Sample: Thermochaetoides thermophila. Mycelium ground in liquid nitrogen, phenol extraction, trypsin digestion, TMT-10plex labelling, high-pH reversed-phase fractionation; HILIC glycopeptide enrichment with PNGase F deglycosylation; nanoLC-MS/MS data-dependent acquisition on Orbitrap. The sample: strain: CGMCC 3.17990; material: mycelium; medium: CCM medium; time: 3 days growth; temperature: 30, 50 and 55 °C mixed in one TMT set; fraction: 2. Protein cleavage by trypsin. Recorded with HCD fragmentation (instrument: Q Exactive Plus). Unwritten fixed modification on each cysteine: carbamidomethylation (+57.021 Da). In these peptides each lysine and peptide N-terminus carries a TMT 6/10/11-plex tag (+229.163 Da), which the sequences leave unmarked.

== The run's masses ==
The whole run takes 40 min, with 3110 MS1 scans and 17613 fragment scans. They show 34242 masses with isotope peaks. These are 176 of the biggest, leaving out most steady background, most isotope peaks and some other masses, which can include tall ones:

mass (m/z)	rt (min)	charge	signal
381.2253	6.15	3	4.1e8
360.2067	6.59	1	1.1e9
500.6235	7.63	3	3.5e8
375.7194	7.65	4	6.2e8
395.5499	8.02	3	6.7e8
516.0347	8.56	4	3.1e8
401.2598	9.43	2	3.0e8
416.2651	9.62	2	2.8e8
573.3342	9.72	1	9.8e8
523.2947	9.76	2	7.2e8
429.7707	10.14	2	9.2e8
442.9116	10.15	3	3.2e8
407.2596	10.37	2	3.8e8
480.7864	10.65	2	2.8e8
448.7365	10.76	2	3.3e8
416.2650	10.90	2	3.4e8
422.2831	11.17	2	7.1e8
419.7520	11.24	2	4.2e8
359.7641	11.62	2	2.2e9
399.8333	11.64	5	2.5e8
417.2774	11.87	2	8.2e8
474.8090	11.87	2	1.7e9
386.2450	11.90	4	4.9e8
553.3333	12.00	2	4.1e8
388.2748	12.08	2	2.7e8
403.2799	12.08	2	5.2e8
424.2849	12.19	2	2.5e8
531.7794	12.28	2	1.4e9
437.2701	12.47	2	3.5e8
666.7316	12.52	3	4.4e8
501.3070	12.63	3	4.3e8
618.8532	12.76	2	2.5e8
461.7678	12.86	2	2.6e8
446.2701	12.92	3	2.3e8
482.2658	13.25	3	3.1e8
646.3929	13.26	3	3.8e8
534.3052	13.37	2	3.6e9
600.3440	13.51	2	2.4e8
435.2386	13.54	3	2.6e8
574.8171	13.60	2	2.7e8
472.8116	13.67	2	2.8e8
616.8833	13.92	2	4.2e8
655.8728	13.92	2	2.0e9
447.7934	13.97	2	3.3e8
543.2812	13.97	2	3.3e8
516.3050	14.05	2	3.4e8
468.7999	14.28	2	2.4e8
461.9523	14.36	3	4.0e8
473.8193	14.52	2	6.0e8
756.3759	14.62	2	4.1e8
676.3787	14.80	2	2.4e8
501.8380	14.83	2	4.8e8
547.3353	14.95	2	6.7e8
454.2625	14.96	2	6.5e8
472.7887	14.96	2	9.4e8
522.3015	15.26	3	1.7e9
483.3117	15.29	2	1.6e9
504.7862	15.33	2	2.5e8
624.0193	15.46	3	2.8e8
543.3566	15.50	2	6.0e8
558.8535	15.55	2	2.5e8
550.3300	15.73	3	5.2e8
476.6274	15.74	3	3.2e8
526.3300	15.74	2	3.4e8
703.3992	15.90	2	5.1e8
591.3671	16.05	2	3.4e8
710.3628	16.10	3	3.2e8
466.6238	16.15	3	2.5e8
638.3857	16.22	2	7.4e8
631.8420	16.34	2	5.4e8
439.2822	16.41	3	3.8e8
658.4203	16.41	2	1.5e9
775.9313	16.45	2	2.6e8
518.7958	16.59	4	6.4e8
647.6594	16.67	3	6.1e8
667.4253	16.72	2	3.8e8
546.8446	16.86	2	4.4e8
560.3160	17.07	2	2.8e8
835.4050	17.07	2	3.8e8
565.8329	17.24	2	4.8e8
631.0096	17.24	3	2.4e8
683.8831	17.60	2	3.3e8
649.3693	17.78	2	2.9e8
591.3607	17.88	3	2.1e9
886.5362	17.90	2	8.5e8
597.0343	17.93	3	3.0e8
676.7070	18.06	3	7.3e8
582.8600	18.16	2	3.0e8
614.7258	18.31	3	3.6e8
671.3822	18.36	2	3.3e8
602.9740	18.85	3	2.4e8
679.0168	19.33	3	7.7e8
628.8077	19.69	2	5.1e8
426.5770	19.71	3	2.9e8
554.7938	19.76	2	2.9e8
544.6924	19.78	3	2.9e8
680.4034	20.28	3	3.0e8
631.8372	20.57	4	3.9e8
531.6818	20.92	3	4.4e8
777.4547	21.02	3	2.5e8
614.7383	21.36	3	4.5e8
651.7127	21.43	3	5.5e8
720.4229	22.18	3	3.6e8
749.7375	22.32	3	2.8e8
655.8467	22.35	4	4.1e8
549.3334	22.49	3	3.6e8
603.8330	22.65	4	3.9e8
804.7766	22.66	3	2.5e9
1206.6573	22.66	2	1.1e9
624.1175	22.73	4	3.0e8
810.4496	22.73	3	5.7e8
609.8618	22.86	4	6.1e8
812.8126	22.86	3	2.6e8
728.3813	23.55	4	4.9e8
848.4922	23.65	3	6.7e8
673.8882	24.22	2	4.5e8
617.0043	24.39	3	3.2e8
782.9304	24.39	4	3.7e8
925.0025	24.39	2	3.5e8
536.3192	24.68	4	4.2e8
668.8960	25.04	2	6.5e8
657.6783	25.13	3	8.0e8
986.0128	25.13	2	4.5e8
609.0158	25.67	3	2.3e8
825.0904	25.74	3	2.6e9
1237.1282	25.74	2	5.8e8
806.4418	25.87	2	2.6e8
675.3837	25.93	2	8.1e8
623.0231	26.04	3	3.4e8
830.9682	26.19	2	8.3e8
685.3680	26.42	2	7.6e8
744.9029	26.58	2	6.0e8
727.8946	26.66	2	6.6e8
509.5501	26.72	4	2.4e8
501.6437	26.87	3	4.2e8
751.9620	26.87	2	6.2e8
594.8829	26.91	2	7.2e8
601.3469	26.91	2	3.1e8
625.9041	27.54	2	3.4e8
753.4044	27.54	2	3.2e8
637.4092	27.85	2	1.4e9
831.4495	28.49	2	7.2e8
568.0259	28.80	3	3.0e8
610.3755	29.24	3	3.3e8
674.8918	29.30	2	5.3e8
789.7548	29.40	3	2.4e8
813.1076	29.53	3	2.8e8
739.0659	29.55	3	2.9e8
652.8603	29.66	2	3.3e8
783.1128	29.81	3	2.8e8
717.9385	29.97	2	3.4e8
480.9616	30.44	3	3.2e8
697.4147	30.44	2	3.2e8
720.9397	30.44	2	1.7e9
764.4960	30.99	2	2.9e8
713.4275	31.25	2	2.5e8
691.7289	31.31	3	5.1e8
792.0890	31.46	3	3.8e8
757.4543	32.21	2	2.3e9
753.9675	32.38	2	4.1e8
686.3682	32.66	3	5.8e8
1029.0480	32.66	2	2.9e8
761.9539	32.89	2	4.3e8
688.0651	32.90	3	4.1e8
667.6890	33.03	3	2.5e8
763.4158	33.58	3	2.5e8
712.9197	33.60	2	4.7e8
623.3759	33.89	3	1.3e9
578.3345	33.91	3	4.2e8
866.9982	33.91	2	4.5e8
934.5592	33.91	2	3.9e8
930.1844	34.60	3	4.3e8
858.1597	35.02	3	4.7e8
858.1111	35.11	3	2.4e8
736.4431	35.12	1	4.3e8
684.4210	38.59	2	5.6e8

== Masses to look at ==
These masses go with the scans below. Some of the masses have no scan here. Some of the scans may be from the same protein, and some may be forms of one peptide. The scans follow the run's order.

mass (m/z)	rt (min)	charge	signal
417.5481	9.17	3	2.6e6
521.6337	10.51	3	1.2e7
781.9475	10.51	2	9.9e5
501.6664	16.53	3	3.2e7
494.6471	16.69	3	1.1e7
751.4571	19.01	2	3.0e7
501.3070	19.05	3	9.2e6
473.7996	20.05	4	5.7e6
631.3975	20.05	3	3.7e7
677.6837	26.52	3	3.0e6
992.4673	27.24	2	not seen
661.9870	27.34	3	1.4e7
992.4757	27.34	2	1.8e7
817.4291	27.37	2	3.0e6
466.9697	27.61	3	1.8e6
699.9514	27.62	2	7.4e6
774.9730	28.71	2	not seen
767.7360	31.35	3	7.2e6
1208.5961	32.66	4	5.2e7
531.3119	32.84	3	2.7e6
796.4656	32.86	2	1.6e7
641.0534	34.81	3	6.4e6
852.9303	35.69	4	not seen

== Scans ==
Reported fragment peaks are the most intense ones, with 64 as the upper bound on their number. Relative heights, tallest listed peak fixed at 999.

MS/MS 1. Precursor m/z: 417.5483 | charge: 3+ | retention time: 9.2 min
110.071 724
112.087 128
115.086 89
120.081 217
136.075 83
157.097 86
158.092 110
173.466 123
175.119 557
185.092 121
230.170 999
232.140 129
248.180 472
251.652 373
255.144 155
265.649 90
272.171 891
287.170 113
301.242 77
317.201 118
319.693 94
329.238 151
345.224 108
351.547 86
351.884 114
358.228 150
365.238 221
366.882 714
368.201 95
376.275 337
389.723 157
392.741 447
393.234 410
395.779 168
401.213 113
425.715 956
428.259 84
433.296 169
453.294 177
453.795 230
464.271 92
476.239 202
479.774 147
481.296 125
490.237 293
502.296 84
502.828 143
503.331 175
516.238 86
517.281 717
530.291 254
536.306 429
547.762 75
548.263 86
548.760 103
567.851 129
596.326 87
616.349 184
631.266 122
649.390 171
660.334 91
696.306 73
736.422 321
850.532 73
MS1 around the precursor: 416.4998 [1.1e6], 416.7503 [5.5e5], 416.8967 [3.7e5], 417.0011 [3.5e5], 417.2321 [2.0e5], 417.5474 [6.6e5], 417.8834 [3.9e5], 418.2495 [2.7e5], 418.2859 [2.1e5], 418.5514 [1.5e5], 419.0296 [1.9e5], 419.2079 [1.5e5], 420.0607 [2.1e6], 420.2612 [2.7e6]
Call: SFRDDEPR
Confidence: 0.99
From: Putative RNA binding protein (CTHT_0067200, G0SGQ6, Chaetomium thermophilum)
Labelled peaks: Imm-R-NH3 = 112.087, Imm-F = 120.081, y1-NH3 = 158.092, y1 = 175.119, cleaved tag = 230.170, y2-NH3 = 255.144, y2 = 272.171, b1 = 317.201, b4^2 = 368.201, y3 = 401.213, b5^2 = 425.715, b2 = 464.271, b6^2 = 490.237, y4 = 516.238, y5 = 631.266

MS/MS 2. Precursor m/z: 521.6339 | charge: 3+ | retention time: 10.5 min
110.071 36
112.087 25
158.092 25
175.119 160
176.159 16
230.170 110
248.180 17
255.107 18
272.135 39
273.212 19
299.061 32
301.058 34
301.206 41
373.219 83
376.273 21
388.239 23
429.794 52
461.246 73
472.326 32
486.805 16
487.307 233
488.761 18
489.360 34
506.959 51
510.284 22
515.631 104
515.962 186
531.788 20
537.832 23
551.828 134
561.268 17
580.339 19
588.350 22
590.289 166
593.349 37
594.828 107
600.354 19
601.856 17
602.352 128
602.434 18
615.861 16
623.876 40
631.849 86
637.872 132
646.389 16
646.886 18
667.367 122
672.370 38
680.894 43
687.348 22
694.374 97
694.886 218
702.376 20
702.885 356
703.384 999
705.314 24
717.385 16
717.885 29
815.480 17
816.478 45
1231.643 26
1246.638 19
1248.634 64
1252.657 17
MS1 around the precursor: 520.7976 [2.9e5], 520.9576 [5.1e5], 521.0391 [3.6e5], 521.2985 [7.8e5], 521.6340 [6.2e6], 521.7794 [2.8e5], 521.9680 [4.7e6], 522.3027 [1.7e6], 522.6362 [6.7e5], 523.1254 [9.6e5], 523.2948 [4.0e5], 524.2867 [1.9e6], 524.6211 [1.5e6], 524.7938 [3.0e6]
Call: ASLKDETANR
Confidence: 0.99
From: Methyltransferase-like protein (CTHT_0029030, G0S816, Chaetomium thermophilum)
Labelled peaks: Imm-R-NH3 = 112.087, y1-NH3 = 158.092, y1 = 175.119, cleaved tag = 230.170, y2-NH3 = 272.135, a1 = 273.212, b1 = 301.206, b2 = 388.239, b4^2 = 429.794, y4 = 461.246, b5^2 = 487.307, parent-H2O^3 = 515.631, parent-NH3^3 = 515.962, y7^2 = 531.788, b6^2 = 551.828, y5 = 590.289, b7-H2O^2 = 593.349, b7^2 = 602.352, y9^2 = 631.849, b8^2 = 637.872, b9^2 = 694.886, int(KDET) = 703.384, y6 = 705.314

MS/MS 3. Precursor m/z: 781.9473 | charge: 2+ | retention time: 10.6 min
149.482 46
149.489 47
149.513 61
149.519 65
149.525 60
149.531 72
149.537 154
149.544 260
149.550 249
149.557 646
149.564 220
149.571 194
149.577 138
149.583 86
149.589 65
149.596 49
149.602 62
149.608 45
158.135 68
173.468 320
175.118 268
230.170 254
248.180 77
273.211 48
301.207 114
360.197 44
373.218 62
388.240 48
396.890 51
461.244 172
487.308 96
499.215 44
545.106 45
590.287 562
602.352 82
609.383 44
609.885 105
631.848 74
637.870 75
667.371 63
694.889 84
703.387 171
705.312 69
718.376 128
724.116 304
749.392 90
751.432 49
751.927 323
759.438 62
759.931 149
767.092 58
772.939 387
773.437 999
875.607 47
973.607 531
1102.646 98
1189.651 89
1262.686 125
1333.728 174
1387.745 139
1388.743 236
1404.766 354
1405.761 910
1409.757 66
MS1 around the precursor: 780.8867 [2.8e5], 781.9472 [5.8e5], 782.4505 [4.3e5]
The same neutral mass as scan 2, in a different charge state and at about the same time. The peaks in common include that scan's b7^2, b8^2, b9^2, y1, y4, y5, y6 and y9^2.
Call: ASLKDETANR
Confidence: 0.99
From: Methyltransferase-like protein (CTHT_0029030, G0S816, Chaetomium thermophilum)
Labelled peaks: y1 = 175.118, cleaved tag = 230.170, a1 = 273.211, b1 = 301.207, y3 = 360.197, b2 = 388.240, y4 = 461.244, b5^2 = 487.308, y5 = 590.287, b7^2 = 602.352, y9^2 = 631.848, b8^2 = 637.870, b9^2 = 694.889, y6 = 705.312, parent-H2O^2 = 772.939, parent-NH3^2 = 773.437, b5 = 973.607, b6 = 1102.646, y9 = 1262.686

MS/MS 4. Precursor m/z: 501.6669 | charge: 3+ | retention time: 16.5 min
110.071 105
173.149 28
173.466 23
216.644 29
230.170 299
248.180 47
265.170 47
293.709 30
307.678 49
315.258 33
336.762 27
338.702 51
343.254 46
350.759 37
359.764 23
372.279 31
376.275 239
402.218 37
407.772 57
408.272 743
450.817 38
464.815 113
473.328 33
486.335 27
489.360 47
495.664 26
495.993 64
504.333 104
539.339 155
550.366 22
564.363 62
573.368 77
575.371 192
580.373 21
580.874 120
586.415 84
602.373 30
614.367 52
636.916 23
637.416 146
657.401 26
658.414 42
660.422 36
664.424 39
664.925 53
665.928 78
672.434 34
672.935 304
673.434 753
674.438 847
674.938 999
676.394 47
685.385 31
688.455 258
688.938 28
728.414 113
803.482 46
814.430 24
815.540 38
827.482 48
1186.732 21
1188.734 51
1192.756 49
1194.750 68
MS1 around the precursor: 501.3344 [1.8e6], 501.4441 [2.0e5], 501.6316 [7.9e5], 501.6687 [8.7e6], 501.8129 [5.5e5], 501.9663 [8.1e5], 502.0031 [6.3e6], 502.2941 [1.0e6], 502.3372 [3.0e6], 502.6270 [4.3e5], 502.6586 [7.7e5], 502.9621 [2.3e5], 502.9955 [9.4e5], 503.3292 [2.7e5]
Call: LKDIAQK
Confidence: 0.99
From: Carbamoyl phosphate synthase arginine-specific large chain, mitochondrial (CTHT_0009410, G0S0B3, Chaetomium thermophilum)
Labelled peaks: cleaved tag = 230.170, a1 = 315.258, b1 = 343.254, b2^2 = 350.759, y1 = 376.275, b3^2 = 408.272, b4^2 = 464.815, parent-H2O^3 = 495.664, parent-NH3^3 = 495.993, y2 = 504.333, b6^2 = 564.363, y3 = 575.371, y6^2 = 580.874, y4 = 688.455, y5 = 803.482, b3 = 815.540

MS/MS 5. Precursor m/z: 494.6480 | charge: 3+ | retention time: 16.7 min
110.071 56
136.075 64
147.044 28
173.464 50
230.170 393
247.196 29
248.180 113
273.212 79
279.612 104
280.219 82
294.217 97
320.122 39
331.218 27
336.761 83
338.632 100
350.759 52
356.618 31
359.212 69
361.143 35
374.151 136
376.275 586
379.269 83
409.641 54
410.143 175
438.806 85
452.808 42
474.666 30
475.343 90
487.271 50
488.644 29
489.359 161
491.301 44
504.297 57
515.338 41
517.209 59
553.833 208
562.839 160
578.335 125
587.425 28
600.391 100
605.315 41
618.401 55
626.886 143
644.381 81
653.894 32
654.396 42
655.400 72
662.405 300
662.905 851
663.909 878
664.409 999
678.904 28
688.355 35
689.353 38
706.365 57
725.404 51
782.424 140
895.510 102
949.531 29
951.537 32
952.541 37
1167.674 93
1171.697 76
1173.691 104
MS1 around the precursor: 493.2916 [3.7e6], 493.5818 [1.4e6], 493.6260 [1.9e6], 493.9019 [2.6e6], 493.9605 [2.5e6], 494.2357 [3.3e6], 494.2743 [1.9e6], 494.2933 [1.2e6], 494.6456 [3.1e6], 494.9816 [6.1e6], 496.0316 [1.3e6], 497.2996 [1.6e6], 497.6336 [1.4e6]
Call: KLGFSDK
Confidence: 0.99
From: Carbamoyl phosphate synthase arginine-specific large chain, mitochondrial (CTHT_0009410, G0S0B3, Chaetomium thermophilum)
Labelled peaks: cleaved tag = 230.170, b1^2 = 294.217, b2^2 = 350.759, y1 = 376.275, b3^2 = 379.269, b4^2 = 452.808, parent-H2O^3 = 488.644, y2 = 491.301, b6^2 = 553.833, y3 = 578.335, b1 = 587.425, y4 = 725.404, y5 = 782.424, y6 = 895.510

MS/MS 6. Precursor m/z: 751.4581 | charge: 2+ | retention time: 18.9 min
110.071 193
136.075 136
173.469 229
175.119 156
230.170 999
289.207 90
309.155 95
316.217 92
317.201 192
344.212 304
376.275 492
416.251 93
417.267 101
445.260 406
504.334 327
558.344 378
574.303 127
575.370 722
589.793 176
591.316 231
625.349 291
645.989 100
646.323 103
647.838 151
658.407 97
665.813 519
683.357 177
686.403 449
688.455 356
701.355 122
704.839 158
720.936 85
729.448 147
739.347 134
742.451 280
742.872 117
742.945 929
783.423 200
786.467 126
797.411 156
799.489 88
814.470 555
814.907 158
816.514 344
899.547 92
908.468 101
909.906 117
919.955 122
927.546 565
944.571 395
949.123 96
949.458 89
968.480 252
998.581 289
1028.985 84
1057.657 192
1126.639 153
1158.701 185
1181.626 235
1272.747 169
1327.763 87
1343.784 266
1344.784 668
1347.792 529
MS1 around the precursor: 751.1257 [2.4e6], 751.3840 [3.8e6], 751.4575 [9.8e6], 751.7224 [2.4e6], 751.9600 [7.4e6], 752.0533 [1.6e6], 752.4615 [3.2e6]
Call: NTLQQIAQK
Confidence: 0.99
From: Prefoldin subunit 2 (CTHT_0053930, G0SBK7, Chaetomium thermophilum)
Labelled peaks: cleaved tag = 230.170, a1 = 316.217, b1 = 344.212, y1 = 376.275, a2 = 417.267, b2 = 445.260, y2 = 504.334, b3 = 558.344, y3 = 575.370, a4 = 658.407, b4 = 686.403, y4 = 688.455, parent-H2O^2 = 742.451, parent-NH3^2 = 742.945, y5-NH3 = 799.489, y5 = 816.514, a6 = 899.547, b6 = 927.546, y6 = 944.571, b7 = 998.581, y7 = 1057.657, b8 = 1126.639, y8 = 1158.701

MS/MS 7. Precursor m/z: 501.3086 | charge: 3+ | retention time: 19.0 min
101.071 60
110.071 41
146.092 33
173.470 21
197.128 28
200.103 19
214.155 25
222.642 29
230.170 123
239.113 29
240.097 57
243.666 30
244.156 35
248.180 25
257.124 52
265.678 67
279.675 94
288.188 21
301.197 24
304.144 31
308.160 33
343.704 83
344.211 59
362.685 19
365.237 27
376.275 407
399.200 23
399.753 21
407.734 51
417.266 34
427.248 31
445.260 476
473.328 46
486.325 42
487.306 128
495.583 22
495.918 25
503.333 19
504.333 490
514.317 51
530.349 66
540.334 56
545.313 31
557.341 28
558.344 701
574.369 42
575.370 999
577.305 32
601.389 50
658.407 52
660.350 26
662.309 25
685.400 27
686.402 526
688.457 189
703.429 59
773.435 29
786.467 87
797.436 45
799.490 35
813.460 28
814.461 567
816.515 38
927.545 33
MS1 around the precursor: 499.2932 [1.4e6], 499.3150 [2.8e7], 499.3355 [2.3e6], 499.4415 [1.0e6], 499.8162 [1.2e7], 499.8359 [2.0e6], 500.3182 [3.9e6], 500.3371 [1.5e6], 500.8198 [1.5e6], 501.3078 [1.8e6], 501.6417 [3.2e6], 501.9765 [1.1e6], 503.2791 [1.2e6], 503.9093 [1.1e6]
Same neutral mass as scan 6, at another charge and at about the same time. The peaks in common include scan 6's b3, b4, b6, y1, y2, y3, y4 and y5.
Call: NTLQQIAQK
Confidence: 0.99
From: Prefoldin subunit 2 (CTHT_0053930, G0SBK7, Chaetomium thermophilum)
Labelled peaks: Imm-Q = 101.071, int(AQ) = 200.103, cleaved tag = 230.170, y2-NH3^2 = 244.156, int(QQ) = 257.124, y3-NH3^2 = 279.675, y3^2 = 288.188, b1 = 344.211, y1 = 376.275, a2 = 417.266, b2-H2O = 427.248, b2 = 445.260, y2-H2O = 486.325, y2-NH3 = 487.306, y2 = 504.333, a3 = 530.349, b3-H2O = 540.334, b3 = 558.344, y3 = 575.370, a4 = 658.407, b4 = 686.402, y4 = 688.457, a5 = 786.467, b5-NH3 = 797.436, y5-NH3 = 799.490, b5 = 814.461, y5 = 816.515, b6 = 927.545

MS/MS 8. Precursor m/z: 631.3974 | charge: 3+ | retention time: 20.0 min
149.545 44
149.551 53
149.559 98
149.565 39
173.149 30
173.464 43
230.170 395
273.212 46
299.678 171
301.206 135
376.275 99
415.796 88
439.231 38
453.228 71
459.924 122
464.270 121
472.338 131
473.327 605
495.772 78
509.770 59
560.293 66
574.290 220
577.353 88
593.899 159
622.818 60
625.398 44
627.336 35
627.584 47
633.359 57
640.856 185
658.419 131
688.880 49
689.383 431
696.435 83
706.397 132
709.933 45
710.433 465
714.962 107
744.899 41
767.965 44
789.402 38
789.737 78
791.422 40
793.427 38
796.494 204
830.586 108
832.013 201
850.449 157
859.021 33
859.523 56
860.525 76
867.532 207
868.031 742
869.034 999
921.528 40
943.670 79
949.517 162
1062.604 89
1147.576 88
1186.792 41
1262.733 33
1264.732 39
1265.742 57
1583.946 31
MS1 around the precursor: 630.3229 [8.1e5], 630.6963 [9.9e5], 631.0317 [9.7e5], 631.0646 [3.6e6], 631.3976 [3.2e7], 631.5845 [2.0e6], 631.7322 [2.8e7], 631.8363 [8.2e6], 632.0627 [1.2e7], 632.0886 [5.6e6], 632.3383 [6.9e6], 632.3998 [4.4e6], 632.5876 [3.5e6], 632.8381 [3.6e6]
Call: AYLESGVIKPK
Confidence: 0.99
From: Carbamoyl phosphate synthase arginine-specific large chain, mitochondrial (CTHT_0009410, G0S0B3, Chaetomium thermophilum)
Labelled peaks: cleaved tag = 230.170, a1 = 273.212, b1 = 301.206, y1 = 376.275, y3^2 = 415.796, b2 = 464.270, y4^2 = 472.338, y2 = 473.327, b3 = 577.353, y7^2 = 593.899, parent-H2O^3 = 625.398, y8^2 = 658.419, b4 = 706.397, b9^2 = 710.433, y9^2 = 714.962, b5 = 793.427, y10^2 = 796.494, y3 = 830.586, b6 = 850.449, a7 = 921.528, y4 = 943.670, b7 = 949.517, b8 = 1062.604, y7 = 1186.792

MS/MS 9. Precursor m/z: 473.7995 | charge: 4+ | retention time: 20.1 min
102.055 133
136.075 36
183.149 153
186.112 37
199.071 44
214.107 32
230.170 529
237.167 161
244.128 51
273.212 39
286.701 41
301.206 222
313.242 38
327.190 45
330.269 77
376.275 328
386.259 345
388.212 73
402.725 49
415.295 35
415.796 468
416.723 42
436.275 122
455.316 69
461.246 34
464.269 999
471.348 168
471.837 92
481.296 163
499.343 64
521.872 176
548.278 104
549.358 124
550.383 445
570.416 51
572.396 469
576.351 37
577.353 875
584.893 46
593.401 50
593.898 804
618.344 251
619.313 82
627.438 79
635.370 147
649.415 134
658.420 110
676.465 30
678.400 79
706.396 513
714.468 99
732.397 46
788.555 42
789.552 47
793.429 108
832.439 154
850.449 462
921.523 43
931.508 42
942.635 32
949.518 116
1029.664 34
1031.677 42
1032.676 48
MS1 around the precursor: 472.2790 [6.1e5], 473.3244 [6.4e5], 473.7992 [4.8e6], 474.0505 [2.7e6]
The same neutral mass as scan 8, at another charge and at about the same time. Shared peaks include scan 8's b4, b5, b6, b7, y1, y3^2, y7^2 and y8^2.
Call: AYLESGVIKPK
Confidence: 0.99
From: Carbamoyl phosphate synthase arginine-specific large chain, mitochondrial (CTHT_0009410, G0S0B3, Chaetomium thermophilum)
Labelled peaks: Imm-E = 102.055, Imm-Y = 136.075, cleaved tag = 230.170, y2^2 = 237.167, int(SGV) = 244.128, a1 = 273.212, b1 = 301.206, y1 = 376.275, y3^2 = 415.796, a2 = 436.275, y2-H2O = 455.316, b2 = 464.269, int(IK) = 471.348, y5^2 = 521.872, a3 = 549.358, y6^2 = 550.383, int(VIK) = 570.416, b3 = 577.353, y7-H2O^2 = 584.893, y7^2 = 593.898, int(GVIK) = 627.438, y8-H2O^2 = 649.415, y8^2 = 658.420, a4 = 678.400, b4 = 706.396, b5 = 793.429, b6-H2O = 832.439, b6 = 850.449, a7 = 921.523, b7-H2O = 931.508, b7 = 949.518

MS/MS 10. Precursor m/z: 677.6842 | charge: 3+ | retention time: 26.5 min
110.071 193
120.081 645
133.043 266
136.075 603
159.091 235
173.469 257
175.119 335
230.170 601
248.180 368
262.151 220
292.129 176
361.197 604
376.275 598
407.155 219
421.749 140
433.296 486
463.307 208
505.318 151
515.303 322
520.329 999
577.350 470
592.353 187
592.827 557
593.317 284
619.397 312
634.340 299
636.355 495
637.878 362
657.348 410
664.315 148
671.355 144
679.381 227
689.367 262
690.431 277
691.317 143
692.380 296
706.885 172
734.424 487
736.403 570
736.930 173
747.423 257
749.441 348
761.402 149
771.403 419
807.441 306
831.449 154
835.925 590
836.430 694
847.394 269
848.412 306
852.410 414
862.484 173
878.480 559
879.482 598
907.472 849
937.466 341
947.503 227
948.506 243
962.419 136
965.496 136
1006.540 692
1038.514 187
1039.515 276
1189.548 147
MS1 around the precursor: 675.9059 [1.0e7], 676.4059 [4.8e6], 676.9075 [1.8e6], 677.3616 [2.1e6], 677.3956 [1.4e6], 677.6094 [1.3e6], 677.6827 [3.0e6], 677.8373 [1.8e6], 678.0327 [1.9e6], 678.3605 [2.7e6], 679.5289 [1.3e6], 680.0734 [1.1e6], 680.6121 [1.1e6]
Call: VDRLEGGLDEVEEWR
Confidence: 0.99
From: Leucine carboxyl methyltransferase 1 (CTHT_0034300, G0S661, Chaetomium thermophilum)
Labelled peaks: Imm-W = 159.091, y1 = 175.119, cleaved tag = 230.170, y2 = 361.197, b5^2 = 421.749, b9^2 = 592.827, b10^2 = 657.348, b11^2 = 706.885, b12^2 = 771.403, b13^2 = 835.925, b13^2 iso1 = 836.430, y6 = 847.394, y7 = 962.419, y10 = 1189.548
Apparently also in the isolation window: AATYIECIAAGSSEK/3 at m/z 677.03, with y1 = 376.275, y2 = 505.318, y3 = 592.353, b4 = 636.355, y4 = 679.381, y5 = 736.403, b5 = 749.441, y6 = 807.441, b6 = 878.480, b7 = 1038.514

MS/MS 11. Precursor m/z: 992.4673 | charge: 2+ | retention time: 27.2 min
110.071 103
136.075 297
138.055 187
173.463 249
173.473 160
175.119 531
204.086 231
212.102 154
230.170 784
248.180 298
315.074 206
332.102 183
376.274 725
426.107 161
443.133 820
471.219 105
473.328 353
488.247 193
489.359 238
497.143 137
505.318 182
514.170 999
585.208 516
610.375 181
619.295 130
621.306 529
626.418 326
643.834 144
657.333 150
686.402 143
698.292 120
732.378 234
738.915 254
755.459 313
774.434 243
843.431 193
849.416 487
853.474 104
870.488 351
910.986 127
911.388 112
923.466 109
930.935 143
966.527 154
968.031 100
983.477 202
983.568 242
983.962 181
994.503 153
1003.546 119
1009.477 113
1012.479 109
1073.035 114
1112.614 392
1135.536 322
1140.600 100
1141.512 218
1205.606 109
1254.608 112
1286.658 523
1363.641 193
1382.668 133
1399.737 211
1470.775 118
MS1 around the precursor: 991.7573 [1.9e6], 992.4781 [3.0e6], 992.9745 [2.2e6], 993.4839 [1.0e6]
Call: FEDLDYELQNPTDR
Confidence: 0.90
From: Carbamoyl phosphate synthase arginine-specific large chain, mitochondrial (CTHT_0009410, G0S0B3, Chaetomium thermophilum)
Labelled peaks: Imm-Y = 136.075, y1 = 175.119, cleaved tag = 230.170, y4-NH3 = 471.219, y4 = 488.247, b3 = 621.306, y7 = 843.431, b5 = 849.416, parent-H2O^2 = 983.477, parent-NH3^2 = 983.962, b6 = 1012.479, y9 = 1135.536, b7 = 1141.512, b8 = 1254.608, y11 = 1363.641, b9 = 1382.668

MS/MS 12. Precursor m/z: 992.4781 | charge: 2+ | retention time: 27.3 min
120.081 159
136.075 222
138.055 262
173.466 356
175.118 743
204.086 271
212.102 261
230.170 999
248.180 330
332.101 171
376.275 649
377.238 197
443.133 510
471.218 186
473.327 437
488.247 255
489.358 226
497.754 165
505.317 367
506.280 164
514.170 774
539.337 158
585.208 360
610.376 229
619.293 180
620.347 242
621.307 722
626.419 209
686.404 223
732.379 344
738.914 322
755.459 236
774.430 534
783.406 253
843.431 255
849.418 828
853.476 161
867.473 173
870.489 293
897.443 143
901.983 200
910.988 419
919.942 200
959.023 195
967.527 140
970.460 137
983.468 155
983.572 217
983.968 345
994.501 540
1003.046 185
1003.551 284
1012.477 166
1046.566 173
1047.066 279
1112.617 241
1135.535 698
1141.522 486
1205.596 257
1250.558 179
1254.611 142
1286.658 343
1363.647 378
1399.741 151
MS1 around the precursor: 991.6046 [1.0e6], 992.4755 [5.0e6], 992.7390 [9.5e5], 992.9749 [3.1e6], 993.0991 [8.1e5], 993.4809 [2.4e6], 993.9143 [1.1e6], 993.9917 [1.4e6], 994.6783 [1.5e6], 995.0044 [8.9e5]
The same precursor as scan 11 and at about the same time. Recurring here: scan 11's b6, b7, b8, y1, y4, y7, y9 and y11.
Call: FEDLDYELQNPTDR
Confidence: 0.99
From: Carbamoyl phosphate synthase arginine-specific large chain, mitochondrial (CTHT_0009410, G0S0B3, Chaetomium thermophilum)
Labelled peaks: Imm-F = 120.081, Imm-Y = 136.075, y1 = 175.118, cleaved tag = 230.170, b1 = 377.238, y4-NH3 = 471.218, y4 = 488.247, b2 = 506.280, b3 = 621.307, y7 = 843.431, b5 = 849.418, parent-H2O^2 = 983.468, parent-NH3^2 = 983.968, b6 = 1012.477, y9 = 1135.535, b7 = 1141.522, y10 = 1250.558, b8 = 1254.611, y11 = 1363.647

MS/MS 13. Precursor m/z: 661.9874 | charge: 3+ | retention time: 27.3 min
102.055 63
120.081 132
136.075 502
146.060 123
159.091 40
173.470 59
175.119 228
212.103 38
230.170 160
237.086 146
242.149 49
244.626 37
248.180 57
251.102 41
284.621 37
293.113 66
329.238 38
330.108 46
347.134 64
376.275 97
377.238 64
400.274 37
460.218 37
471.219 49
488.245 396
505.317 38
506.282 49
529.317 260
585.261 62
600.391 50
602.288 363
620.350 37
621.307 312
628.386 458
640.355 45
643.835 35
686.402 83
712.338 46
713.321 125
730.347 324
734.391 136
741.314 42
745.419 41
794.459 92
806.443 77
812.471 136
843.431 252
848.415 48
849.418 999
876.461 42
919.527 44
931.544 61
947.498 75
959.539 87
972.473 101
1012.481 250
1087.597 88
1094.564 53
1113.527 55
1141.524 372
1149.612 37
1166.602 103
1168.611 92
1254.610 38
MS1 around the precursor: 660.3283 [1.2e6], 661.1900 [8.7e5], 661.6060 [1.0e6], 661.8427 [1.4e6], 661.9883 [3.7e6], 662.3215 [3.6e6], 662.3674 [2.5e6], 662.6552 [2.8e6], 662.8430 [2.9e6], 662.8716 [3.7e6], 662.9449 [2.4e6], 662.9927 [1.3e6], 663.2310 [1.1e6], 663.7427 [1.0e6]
The same neutral mass as scan 12, in a different charge state and at about the same time. Recurring here: that scan's b3, b5, b6, b7, b8, y1, y4 and y7.
Call: FEDLDYELQNPTDR
Confidence: 0.99
From: Carbamoyl phosphate synthase arginine-specific large chain, mitochondrial (CTHT_0009410, G0S0B3, Chaetomium thermophilum)
Labelled peaks: Imm-E = 102.055, Imm-F = 120.081, Imm-Y = 136.075, y1 = 175.119, int(NP) = 212.103, cleaved tag = 230.170, int(LQ) = 242.149, y4^2 = 244.626, int(YE) = 293.113, b1 = 377.238, y4-NH3 = 471.219, y4 = 488.245, b2 = 506.282, y5-NH3 = 585.261, y5 = 602.288, b3 = 621.307, y6-H2O = 712.338, y6-NH3 = 713.321, y6 = 730.347, b4 = 734.391, y7 = 843.431, b5 = 849.418, y8 = 972.473, b6 = 1012.481, a7 = 1113.527, b7 = 1141.524, b8 = 1254.610

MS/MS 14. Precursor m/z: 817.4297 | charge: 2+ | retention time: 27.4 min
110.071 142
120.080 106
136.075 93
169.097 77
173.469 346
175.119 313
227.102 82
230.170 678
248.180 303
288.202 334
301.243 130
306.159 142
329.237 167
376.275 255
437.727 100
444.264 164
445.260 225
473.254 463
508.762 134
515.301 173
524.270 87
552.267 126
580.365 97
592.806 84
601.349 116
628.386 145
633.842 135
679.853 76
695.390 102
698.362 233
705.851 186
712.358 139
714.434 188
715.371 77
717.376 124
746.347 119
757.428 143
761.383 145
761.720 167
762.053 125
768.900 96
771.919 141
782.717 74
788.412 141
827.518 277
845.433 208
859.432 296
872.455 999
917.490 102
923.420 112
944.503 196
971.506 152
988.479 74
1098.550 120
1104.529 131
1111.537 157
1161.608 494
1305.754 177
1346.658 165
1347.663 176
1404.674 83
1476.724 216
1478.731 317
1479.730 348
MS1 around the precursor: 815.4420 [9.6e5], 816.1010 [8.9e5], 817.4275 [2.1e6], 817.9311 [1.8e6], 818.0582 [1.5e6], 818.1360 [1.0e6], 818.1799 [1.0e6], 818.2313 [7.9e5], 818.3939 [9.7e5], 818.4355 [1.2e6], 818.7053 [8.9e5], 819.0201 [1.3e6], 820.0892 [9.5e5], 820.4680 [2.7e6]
Call: GGEPFAGVCLEIR
Confidence: 0.99
From: Putative ribosomal protein (CTHT_0069890, G0SHG0, Chaetomium thermophilum)
Labelled peaks: Imm-F = 120.080, y1 = 175.119, cleaved tag = 230.170, y2 = 288.202, a3 = 445.260, b3 = 473.254, y9-NH3^2 = 524.270, b5 = 717.376, b6 = 788.412, b7 = 845.433, y8 = 917.490, b8 = 944.503, b9 = 1104.529, y10 = 1161.608, b11 = 1346.658, y12 = 1347.663

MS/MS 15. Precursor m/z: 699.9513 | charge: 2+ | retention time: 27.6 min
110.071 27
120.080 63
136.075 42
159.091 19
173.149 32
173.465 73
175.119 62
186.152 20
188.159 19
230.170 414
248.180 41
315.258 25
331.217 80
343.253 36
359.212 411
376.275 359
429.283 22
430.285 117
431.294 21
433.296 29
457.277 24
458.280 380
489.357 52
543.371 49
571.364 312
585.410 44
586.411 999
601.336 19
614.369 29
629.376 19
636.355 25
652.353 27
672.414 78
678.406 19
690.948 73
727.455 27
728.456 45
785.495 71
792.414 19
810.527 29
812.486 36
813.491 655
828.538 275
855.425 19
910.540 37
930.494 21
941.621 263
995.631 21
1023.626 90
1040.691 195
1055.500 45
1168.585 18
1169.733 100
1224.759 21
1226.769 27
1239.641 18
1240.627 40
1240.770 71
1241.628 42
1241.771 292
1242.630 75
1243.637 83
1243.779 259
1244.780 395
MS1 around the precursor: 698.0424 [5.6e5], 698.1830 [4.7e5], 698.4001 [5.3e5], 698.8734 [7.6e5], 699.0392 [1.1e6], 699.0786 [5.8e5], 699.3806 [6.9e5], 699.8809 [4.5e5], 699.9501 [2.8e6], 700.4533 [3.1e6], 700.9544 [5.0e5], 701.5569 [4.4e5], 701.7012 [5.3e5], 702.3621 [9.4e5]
Call: EVIELPLK
Confidence: 0.99
From: 26S protease subunit RPT4 (26S protease subunit SUG2)-like protein (CTHT_0003750, G0RZQ0, Chaetomium thermophilum)
Labelled peaks: cleaved tag = 230.170, a1 = 331.217, b1 = 359.212, y1 = 376.275, a2 = 430.285, b2 = 458.280, y2 = 489.357, a3 = 543.371, b3 = 571.364, y3 = 586.411, parent-H2O^2 = 690.948, a5 = 785.495, y5-H2O = 810.527, b5 = 813.491, y5 = 828.538, b6 = 910.540, y6 = 941.621, a7 = 995.631, b7 = 1023.626, y7 = 1040.691

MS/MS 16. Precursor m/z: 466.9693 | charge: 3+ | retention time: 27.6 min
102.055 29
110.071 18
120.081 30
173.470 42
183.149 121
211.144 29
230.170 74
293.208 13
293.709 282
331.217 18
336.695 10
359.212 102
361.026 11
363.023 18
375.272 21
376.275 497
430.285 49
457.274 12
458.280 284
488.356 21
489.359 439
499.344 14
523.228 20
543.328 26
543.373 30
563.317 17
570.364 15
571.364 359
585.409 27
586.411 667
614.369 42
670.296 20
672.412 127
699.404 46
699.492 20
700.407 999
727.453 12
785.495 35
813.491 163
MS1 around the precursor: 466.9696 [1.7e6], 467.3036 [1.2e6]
The same neutral mass as scan 15, in a different charge state and at about the same time. Recurring here: that scan's b1, b2, b3, b5, y1, y2 and y3.
Call: EVIELPLK
Confidence: 0.99
From: 26S protease subunit RPT4 (26S protease subunit SUG2)-like protein (CTHT_0003750, G0RZQ0, Chaetomium thermophilum)
Labelled peaks: Imm-E = 102.055, int(LP-CO) = 183.149, int(LP) = 211.144, cleaved tag = 230.170, y3^2 = 293.709, a1 = 331.217, b1 = 359.212, y1 = 376.275, a2 = 430.285, b2 = 458.280, y2 = 489.359, a3 = 543.373, b3 = 571.364, y3 = 586.411, a4 = 672.412, y4 = 699.492, b4 = 700.407, a5 = 785.495, b5 = 813.491
Apparently also in the isolation window: LAEALFTSCR/3 at m/z 466.25, with y4 = 523.228, b4 = 614.369, y5 = 670.296, b5 = 727.453

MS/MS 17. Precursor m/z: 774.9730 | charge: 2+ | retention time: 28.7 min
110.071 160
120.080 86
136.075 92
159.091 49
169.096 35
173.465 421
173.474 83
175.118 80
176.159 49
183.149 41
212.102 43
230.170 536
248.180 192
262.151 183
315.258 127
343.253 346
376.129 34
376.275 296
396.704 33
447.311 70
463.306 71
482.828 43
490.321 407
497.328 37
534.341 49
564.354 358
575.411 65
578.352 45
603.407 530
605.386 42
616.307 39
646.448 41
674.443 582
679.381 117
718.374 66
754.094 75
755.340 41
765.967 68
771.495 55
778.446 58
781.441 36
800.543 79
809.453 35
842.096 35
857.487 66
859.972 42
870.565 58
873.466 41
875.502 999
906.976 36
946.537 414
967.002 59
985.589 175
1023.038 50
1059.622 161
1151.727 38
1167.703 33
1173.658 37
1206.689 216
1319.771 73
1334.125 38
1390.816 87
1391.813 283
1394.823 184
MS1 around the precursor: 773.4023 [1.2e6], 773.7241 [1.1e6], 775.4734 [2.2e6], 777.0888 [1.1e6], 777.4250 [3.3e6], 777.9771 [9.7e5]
Call: LFLAPVDTSK
Confidence: 0.99
From: Methyltransferase-like protein (CTHT_0029030, G0S816, Chaetomium thermophilum)
Labelled peaks: Imm-F = 120.080, int(AP) = 169.096, cleaved tag = 230.170, a1 = 315.258, b1 = 343.253, y1 = 376.275, y2 = 463.306, b2 = 490.321, y3 = 564.354, a3 = 575.411, b3 = 603.407, a4 = 646.448, b4 = 674.443, y4 = 679.381, parent-H2O^2 = 765.967, b5 = 771.495, y5 = 778.446, y6-H2O = 857.487, b6 = 870.565, y6 = 875.502, y7 = 946.537, b7 = 985.589, y8 = 1059.622, b9 = 1173.658, y9 = 1206.689

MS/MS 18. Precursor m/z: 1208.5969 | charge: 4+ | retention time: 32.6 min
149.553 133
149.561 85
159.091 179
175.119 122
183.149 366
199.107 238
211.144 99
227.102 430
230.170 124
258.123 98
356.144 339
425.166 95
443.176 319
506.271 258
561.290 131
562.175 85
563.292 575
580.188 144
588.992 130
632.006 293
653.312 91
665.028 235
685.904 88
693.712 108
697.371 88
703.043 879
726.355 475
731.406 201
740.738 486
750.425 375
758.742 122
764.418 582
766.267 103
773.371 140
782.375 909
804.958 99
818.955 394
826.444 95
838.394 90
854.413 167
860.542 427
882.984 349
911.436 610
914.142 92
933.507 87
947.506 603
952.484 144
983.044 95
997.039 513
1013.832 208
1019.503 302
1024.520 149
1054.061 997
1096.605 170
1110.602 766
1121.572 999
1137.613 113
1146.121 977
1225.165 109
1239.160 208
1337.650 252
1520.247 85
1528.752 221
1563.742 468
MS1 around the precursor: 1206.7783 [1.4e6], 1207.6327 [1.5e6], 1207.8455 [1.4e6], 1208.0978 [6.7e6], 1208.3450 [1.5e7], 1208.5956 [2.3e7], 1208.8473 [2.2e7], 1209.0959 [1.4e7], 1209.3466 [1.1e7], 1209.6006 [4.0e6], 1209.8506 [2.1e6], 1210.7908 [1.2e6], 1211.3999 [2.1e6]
Call: CIKPGGWLEHQEVNIAWFDDSDPIPEESPLGQYGPSFR at M+2
Confidence: 0.99
From: Methyltransferase-like protein (CTHT_0029030, G0S816, Chaetomium thermophilum)
Labelled peaks: Imm-W = 159.091, y1 = 175.119, int(PI-CO) = 183.149, int(PE-CO) = 199.107, int(PI) = 211.144, int(PE) = 227.102, cleaved tag = 230.170, int(AW) = 258.123, int(PEE) = 356.144, int(PEES) = 443.176, y4 = 506.271, y10^2 = 561.290, y5 = 563.292, b11^3 = 588.992, b12^3 = 632.006, int(PIPEES) = 653.312, b13^3 = 665.028, b8^2 = 685.904, b14^3 = 703.043, y6 = 726.355, b15^3 = 740.738, b9^2 = 750.425, b16^3 = 764.418, y14-H2O^2 = 773.371, y14^2 = 782.375, b10^2 = 818.955, b17^3 = 826.444, y7 = 854.413, b3 = 860.542, b11^2 = 882.984, y8 = 911.436, b12^2 = 947.506, b13^2 = 997.039, b22^3 = 1019.503, y9 = 1024.520, b14^2 = 1054.061, b15^2 = 1110.602, y10 = 1121.572, b16-NH3^2 = 1137.613, b16^2 = 1146.121, b17^2 = 1239.160, y12 = 1337.650, b22-NH3^2 = 1520.247, b22^2 = 1528.752, y14 = 1563.742

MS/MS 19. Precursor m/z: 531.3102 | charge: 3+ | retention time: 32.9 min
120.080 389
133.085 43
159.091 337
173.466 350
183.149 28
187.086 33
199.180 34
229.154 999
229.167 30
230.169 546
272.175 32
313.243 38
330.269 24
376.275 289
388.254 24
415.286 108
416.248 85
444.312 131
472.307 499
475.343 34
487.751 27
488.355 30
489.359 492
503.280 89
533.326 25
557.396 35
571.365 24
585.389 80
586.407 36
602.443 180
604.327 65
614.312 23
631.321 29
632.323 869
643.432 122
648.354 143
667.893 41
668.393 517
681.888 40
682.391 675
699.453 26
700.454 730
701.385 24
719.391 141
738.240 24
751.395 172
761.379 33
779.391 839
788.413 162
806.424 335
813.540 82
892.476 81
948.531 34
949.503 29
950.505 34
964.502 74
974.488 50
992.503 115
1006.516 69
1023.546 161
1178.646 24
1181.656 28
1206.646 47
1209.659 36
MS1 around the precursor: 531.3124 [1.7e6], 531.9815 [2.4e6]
Call: WSEFLGGKPL
Confidence: 0.99
From: Carbamoyl phosphate synthase arginine-specific large chain, mitochondrial (CTHT_0009410, G0S0B3, Chaetomium thermophilum)
Labelled peaks: Imm-F = 120.080, Imm-W = 159.091, y2 = 229.154, cleaved tag = 230.169, a1 = 388.254, int(GK) = 415.286, b1 = 416.248, int(GGK) = 472.307, b2 = 503.280, int(LGGK) = 585.389, y3 = 586.407, a3 = 604.327, b3-H2O = 614.312, b3 = 632.323, y4 = 643.432, b8^2 = 682.391, y5 = 700.454, a4 = 751.395, b4-H2O = 761.379, b4 = 779.391, y6 = 813.540, b5 = 892.476, b6 = 949.503, b6 iso1 = 950.505, b7 = 1006.516

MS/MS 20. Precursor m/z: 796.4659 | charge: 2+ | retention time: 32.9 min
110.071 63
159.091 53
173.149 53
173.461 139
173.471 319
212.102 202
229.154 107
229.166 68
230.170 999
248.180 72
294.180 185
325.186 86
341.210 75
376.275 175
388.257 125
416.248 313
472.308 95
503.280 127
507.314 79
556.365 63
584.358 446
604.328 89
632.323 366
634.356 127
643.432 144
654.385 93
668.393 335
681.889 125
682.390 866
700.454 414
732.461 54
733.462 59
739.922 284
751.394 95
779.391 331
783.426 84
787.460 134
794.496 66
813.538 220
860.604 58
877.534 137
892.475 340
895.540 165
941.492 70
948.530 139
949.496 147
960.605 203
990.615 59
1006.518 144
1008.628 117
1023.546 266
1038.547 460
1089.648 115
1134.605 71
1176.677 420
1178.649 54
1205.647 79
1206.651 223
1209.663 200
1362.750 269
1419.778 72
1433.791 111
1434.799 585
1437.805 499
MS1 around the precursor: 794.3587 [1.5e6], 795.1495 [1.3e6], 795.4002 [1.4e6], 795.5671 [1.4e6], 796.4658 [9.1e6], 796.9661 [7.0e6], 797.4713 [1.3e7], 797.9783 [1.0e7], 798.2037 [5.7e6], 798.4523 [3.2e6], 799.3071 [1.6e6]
Same neutral mass as scan 19, in a different charge state and at about the same time. Shared peaks include that scan's b5, b6, b7, b8^2, y2, y4, y5 and y6.
Call: WSEFLGGKPL
Confidence: 0.99
From: Carbamoyl phosphate synthase arginine-specific large chain, mitochondrial (CTHT_0009410, G0S0B3, Chaetomium thermophilum)
Labelled peaks: Imm-W = 159.091, y2 = 229.154, cleaved tag = 230.170, a1 = 388.257, b1 = 416.248, int(GGK) = 472.308, b2 = 503.280, a3 = 604.328, b3 = 632.323, y4 = 643.432, b8^2 = 682.390, y5 = 700.454, a4 = 751.394, b4 = 779.391, parent-H2O^2 = 787.460, y6 = 813.538, b5 = 892.475, b6 = 949.496, y7 = 960.605, b7 = 1006.518, y8 = 1089.648, y9 = 1176.677

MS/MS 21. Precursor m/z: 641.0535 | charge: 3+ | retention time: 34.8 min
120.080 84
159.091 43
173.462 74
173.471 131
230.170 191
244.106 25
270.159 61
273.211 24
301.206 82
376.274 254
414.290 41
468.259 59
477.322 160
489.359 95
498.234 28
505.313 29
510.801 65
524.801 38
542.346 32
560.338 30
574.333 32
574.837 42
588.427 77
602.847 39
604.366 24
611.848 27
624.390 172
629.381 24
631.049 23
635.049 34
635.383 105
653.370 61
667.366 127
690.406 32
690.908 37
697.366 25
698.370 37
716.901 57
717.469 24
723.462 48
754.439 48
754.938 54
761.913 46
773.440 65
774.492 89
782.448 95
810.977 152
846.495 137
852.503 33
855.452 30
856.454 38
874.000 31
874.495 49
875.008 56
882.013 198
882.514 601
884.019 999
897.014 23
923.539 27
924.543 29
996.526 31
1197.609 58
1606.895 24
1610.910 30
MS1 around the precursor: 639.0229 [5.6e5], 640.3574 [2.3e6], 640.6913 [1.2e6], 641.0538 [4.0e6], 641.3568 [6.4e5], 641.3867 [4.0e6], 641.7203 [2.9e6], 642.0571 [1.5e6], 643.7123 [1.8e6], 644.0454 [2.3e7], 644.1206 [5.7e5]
Call: none found

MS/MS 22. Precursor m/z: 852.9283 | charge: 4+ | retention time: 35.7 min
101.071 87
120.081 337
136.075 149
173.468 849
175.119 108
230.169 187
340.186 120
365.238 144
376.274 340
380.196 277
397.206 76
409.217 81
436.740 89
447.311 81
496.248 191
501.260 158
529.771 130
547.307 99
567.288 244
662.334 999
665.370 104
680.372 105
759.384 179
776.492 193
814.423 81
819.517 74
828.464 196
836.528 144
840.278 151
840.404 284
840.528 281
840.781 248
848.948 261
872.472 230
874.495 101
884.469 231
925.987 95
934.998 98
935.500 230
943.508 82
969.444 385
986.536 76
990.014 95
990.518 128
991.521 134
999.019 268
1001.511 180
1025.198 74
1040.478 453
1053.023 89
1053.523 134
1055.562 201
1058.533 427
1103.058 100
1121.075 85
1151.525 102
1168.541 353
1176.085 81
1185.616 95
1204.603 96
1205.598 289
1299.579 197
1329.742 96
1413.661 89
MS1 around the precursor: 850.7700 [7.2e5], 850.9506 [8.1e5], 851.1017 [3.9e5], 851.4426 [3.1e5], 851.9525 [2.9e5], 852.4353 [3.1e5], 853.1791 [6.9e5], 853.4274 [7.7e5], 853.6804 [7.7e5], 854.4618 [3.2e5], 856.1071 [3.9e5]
Call: unidentified

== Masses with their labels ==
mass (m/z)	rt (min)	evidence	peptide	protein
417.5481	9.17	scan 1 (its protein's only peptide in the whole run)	SFRDDEPR	Putative RNA binding protein (G0SGQ6) (rests on one peptide)
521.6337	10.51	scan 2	ASLKDETANR	Methyltransferase-like protein (G0S816)
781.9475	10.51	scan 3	ASLKDETANR	Methyltransferase-like protein (G0S816)
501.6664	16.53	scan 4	LKDIAQK	Carbamoyl phosphate synthase arginine-specific large chain, mitochondrial (G0S0B3)
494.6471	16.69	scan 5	KLGFSDK	Carbamoyl phosphate synthase arginine-specific large chain, mitochondrial (G0S0B3)
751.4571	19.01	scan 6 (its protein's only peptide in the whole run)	NTLQQIAQK	Prefoldin subunit 2 (G0SBK7) (rests on one peptide)
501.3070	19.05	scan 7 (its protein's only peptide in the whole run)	NTLQQIAQK	Prefoldin subunit 2 (G0SBK7) (rests on one peptide)
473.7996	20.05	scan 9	AYLESGVIKPK	Carbamoyl phosphate synthase arginine-specific large chain, mitochondrial (G0S0B3)
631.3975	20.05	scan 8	AYLESGVIKPK	Carbamoyl phosphate synthase arginine-specific large chain, mitochondrial (G0S0B3)
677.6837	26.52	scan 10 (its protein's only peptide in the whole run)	VDRLEGGLDEVEEWR	Leucine carboxyl methyltransferase 1 (G0S661) (rests on one peptide)
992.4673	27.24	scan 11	FEDLDYELQNPTDR	Carbamoyl phosphate synthase arginine-specific large chain, mitochondrial (G0S0B3)
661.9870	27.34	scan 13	FEDLDYELQNPTDR	Carbamoyl phosphate synthase arginine-specific large chain, mitochondrial (G0S0B3)
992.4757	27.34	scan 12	FEDLDYELQNPTDR	Carbamoyl phosphate synthase arginine-specific large chain, mitochondrial (G0S0B3)
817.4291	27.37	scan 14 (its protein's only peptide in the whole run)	GGEPFAGVCLEIR	Putative ribosomal protein (G0SHG0) (rests on one peptide)
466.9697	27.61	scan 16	EVIELPLK	26S protease subunit RPT4 (26S protease subunit SUG2)-like protein (G0RZQ0)
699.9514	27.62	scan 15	EVIELPLK	26S protease subunit RPT4 (26S protease subunit SUG2)-like protein (G0RZQ0)
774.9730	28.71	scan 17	LFLAPVDTSK	Methyltransferase-like protein (G0S816)
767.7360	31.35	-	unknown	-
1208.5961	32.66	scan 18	CIKPGGWLEHQEVNIAWFDDSDPIPEESPLGQYGPSFR at M+2	Methyltransferase-like protein (G0S816)
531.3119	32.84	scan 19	WSEFLGGKPL	Carbamoyl phosphate synthase arginine-specific large chain, mitochondrial (G0S0B3)
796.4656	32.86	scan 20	WSEFLGGKPL	Carbamoyl phosphate synthase arginine-specific large chain, mitochondrial (G0S0B3)
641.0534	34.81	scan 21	unknown	-
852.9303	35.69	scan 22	unknown	-

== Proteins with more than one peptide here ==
- Scans 2, 3, 17 and 18: 3 peptides of Methyltransferase-like protein (CTHT_0029030, G0S816, Chaetomium thermophilum). These scans cover residues 26-35, 107-116 and 203-240 of its 355 residues.
- Scans 4, 5, 8, 9, 11, 12, 13, 19 and 20: 5 peptides of Carbamoyl phosphate synthase arginine-specific large chain, mitochondrial (CTHT_0009410, G0S0B3, Chaetomium thermophilum). These scans cover residues 76-86, 494-507, 569-575, 1030-1036 and 1305-1314 of its 1314 residues.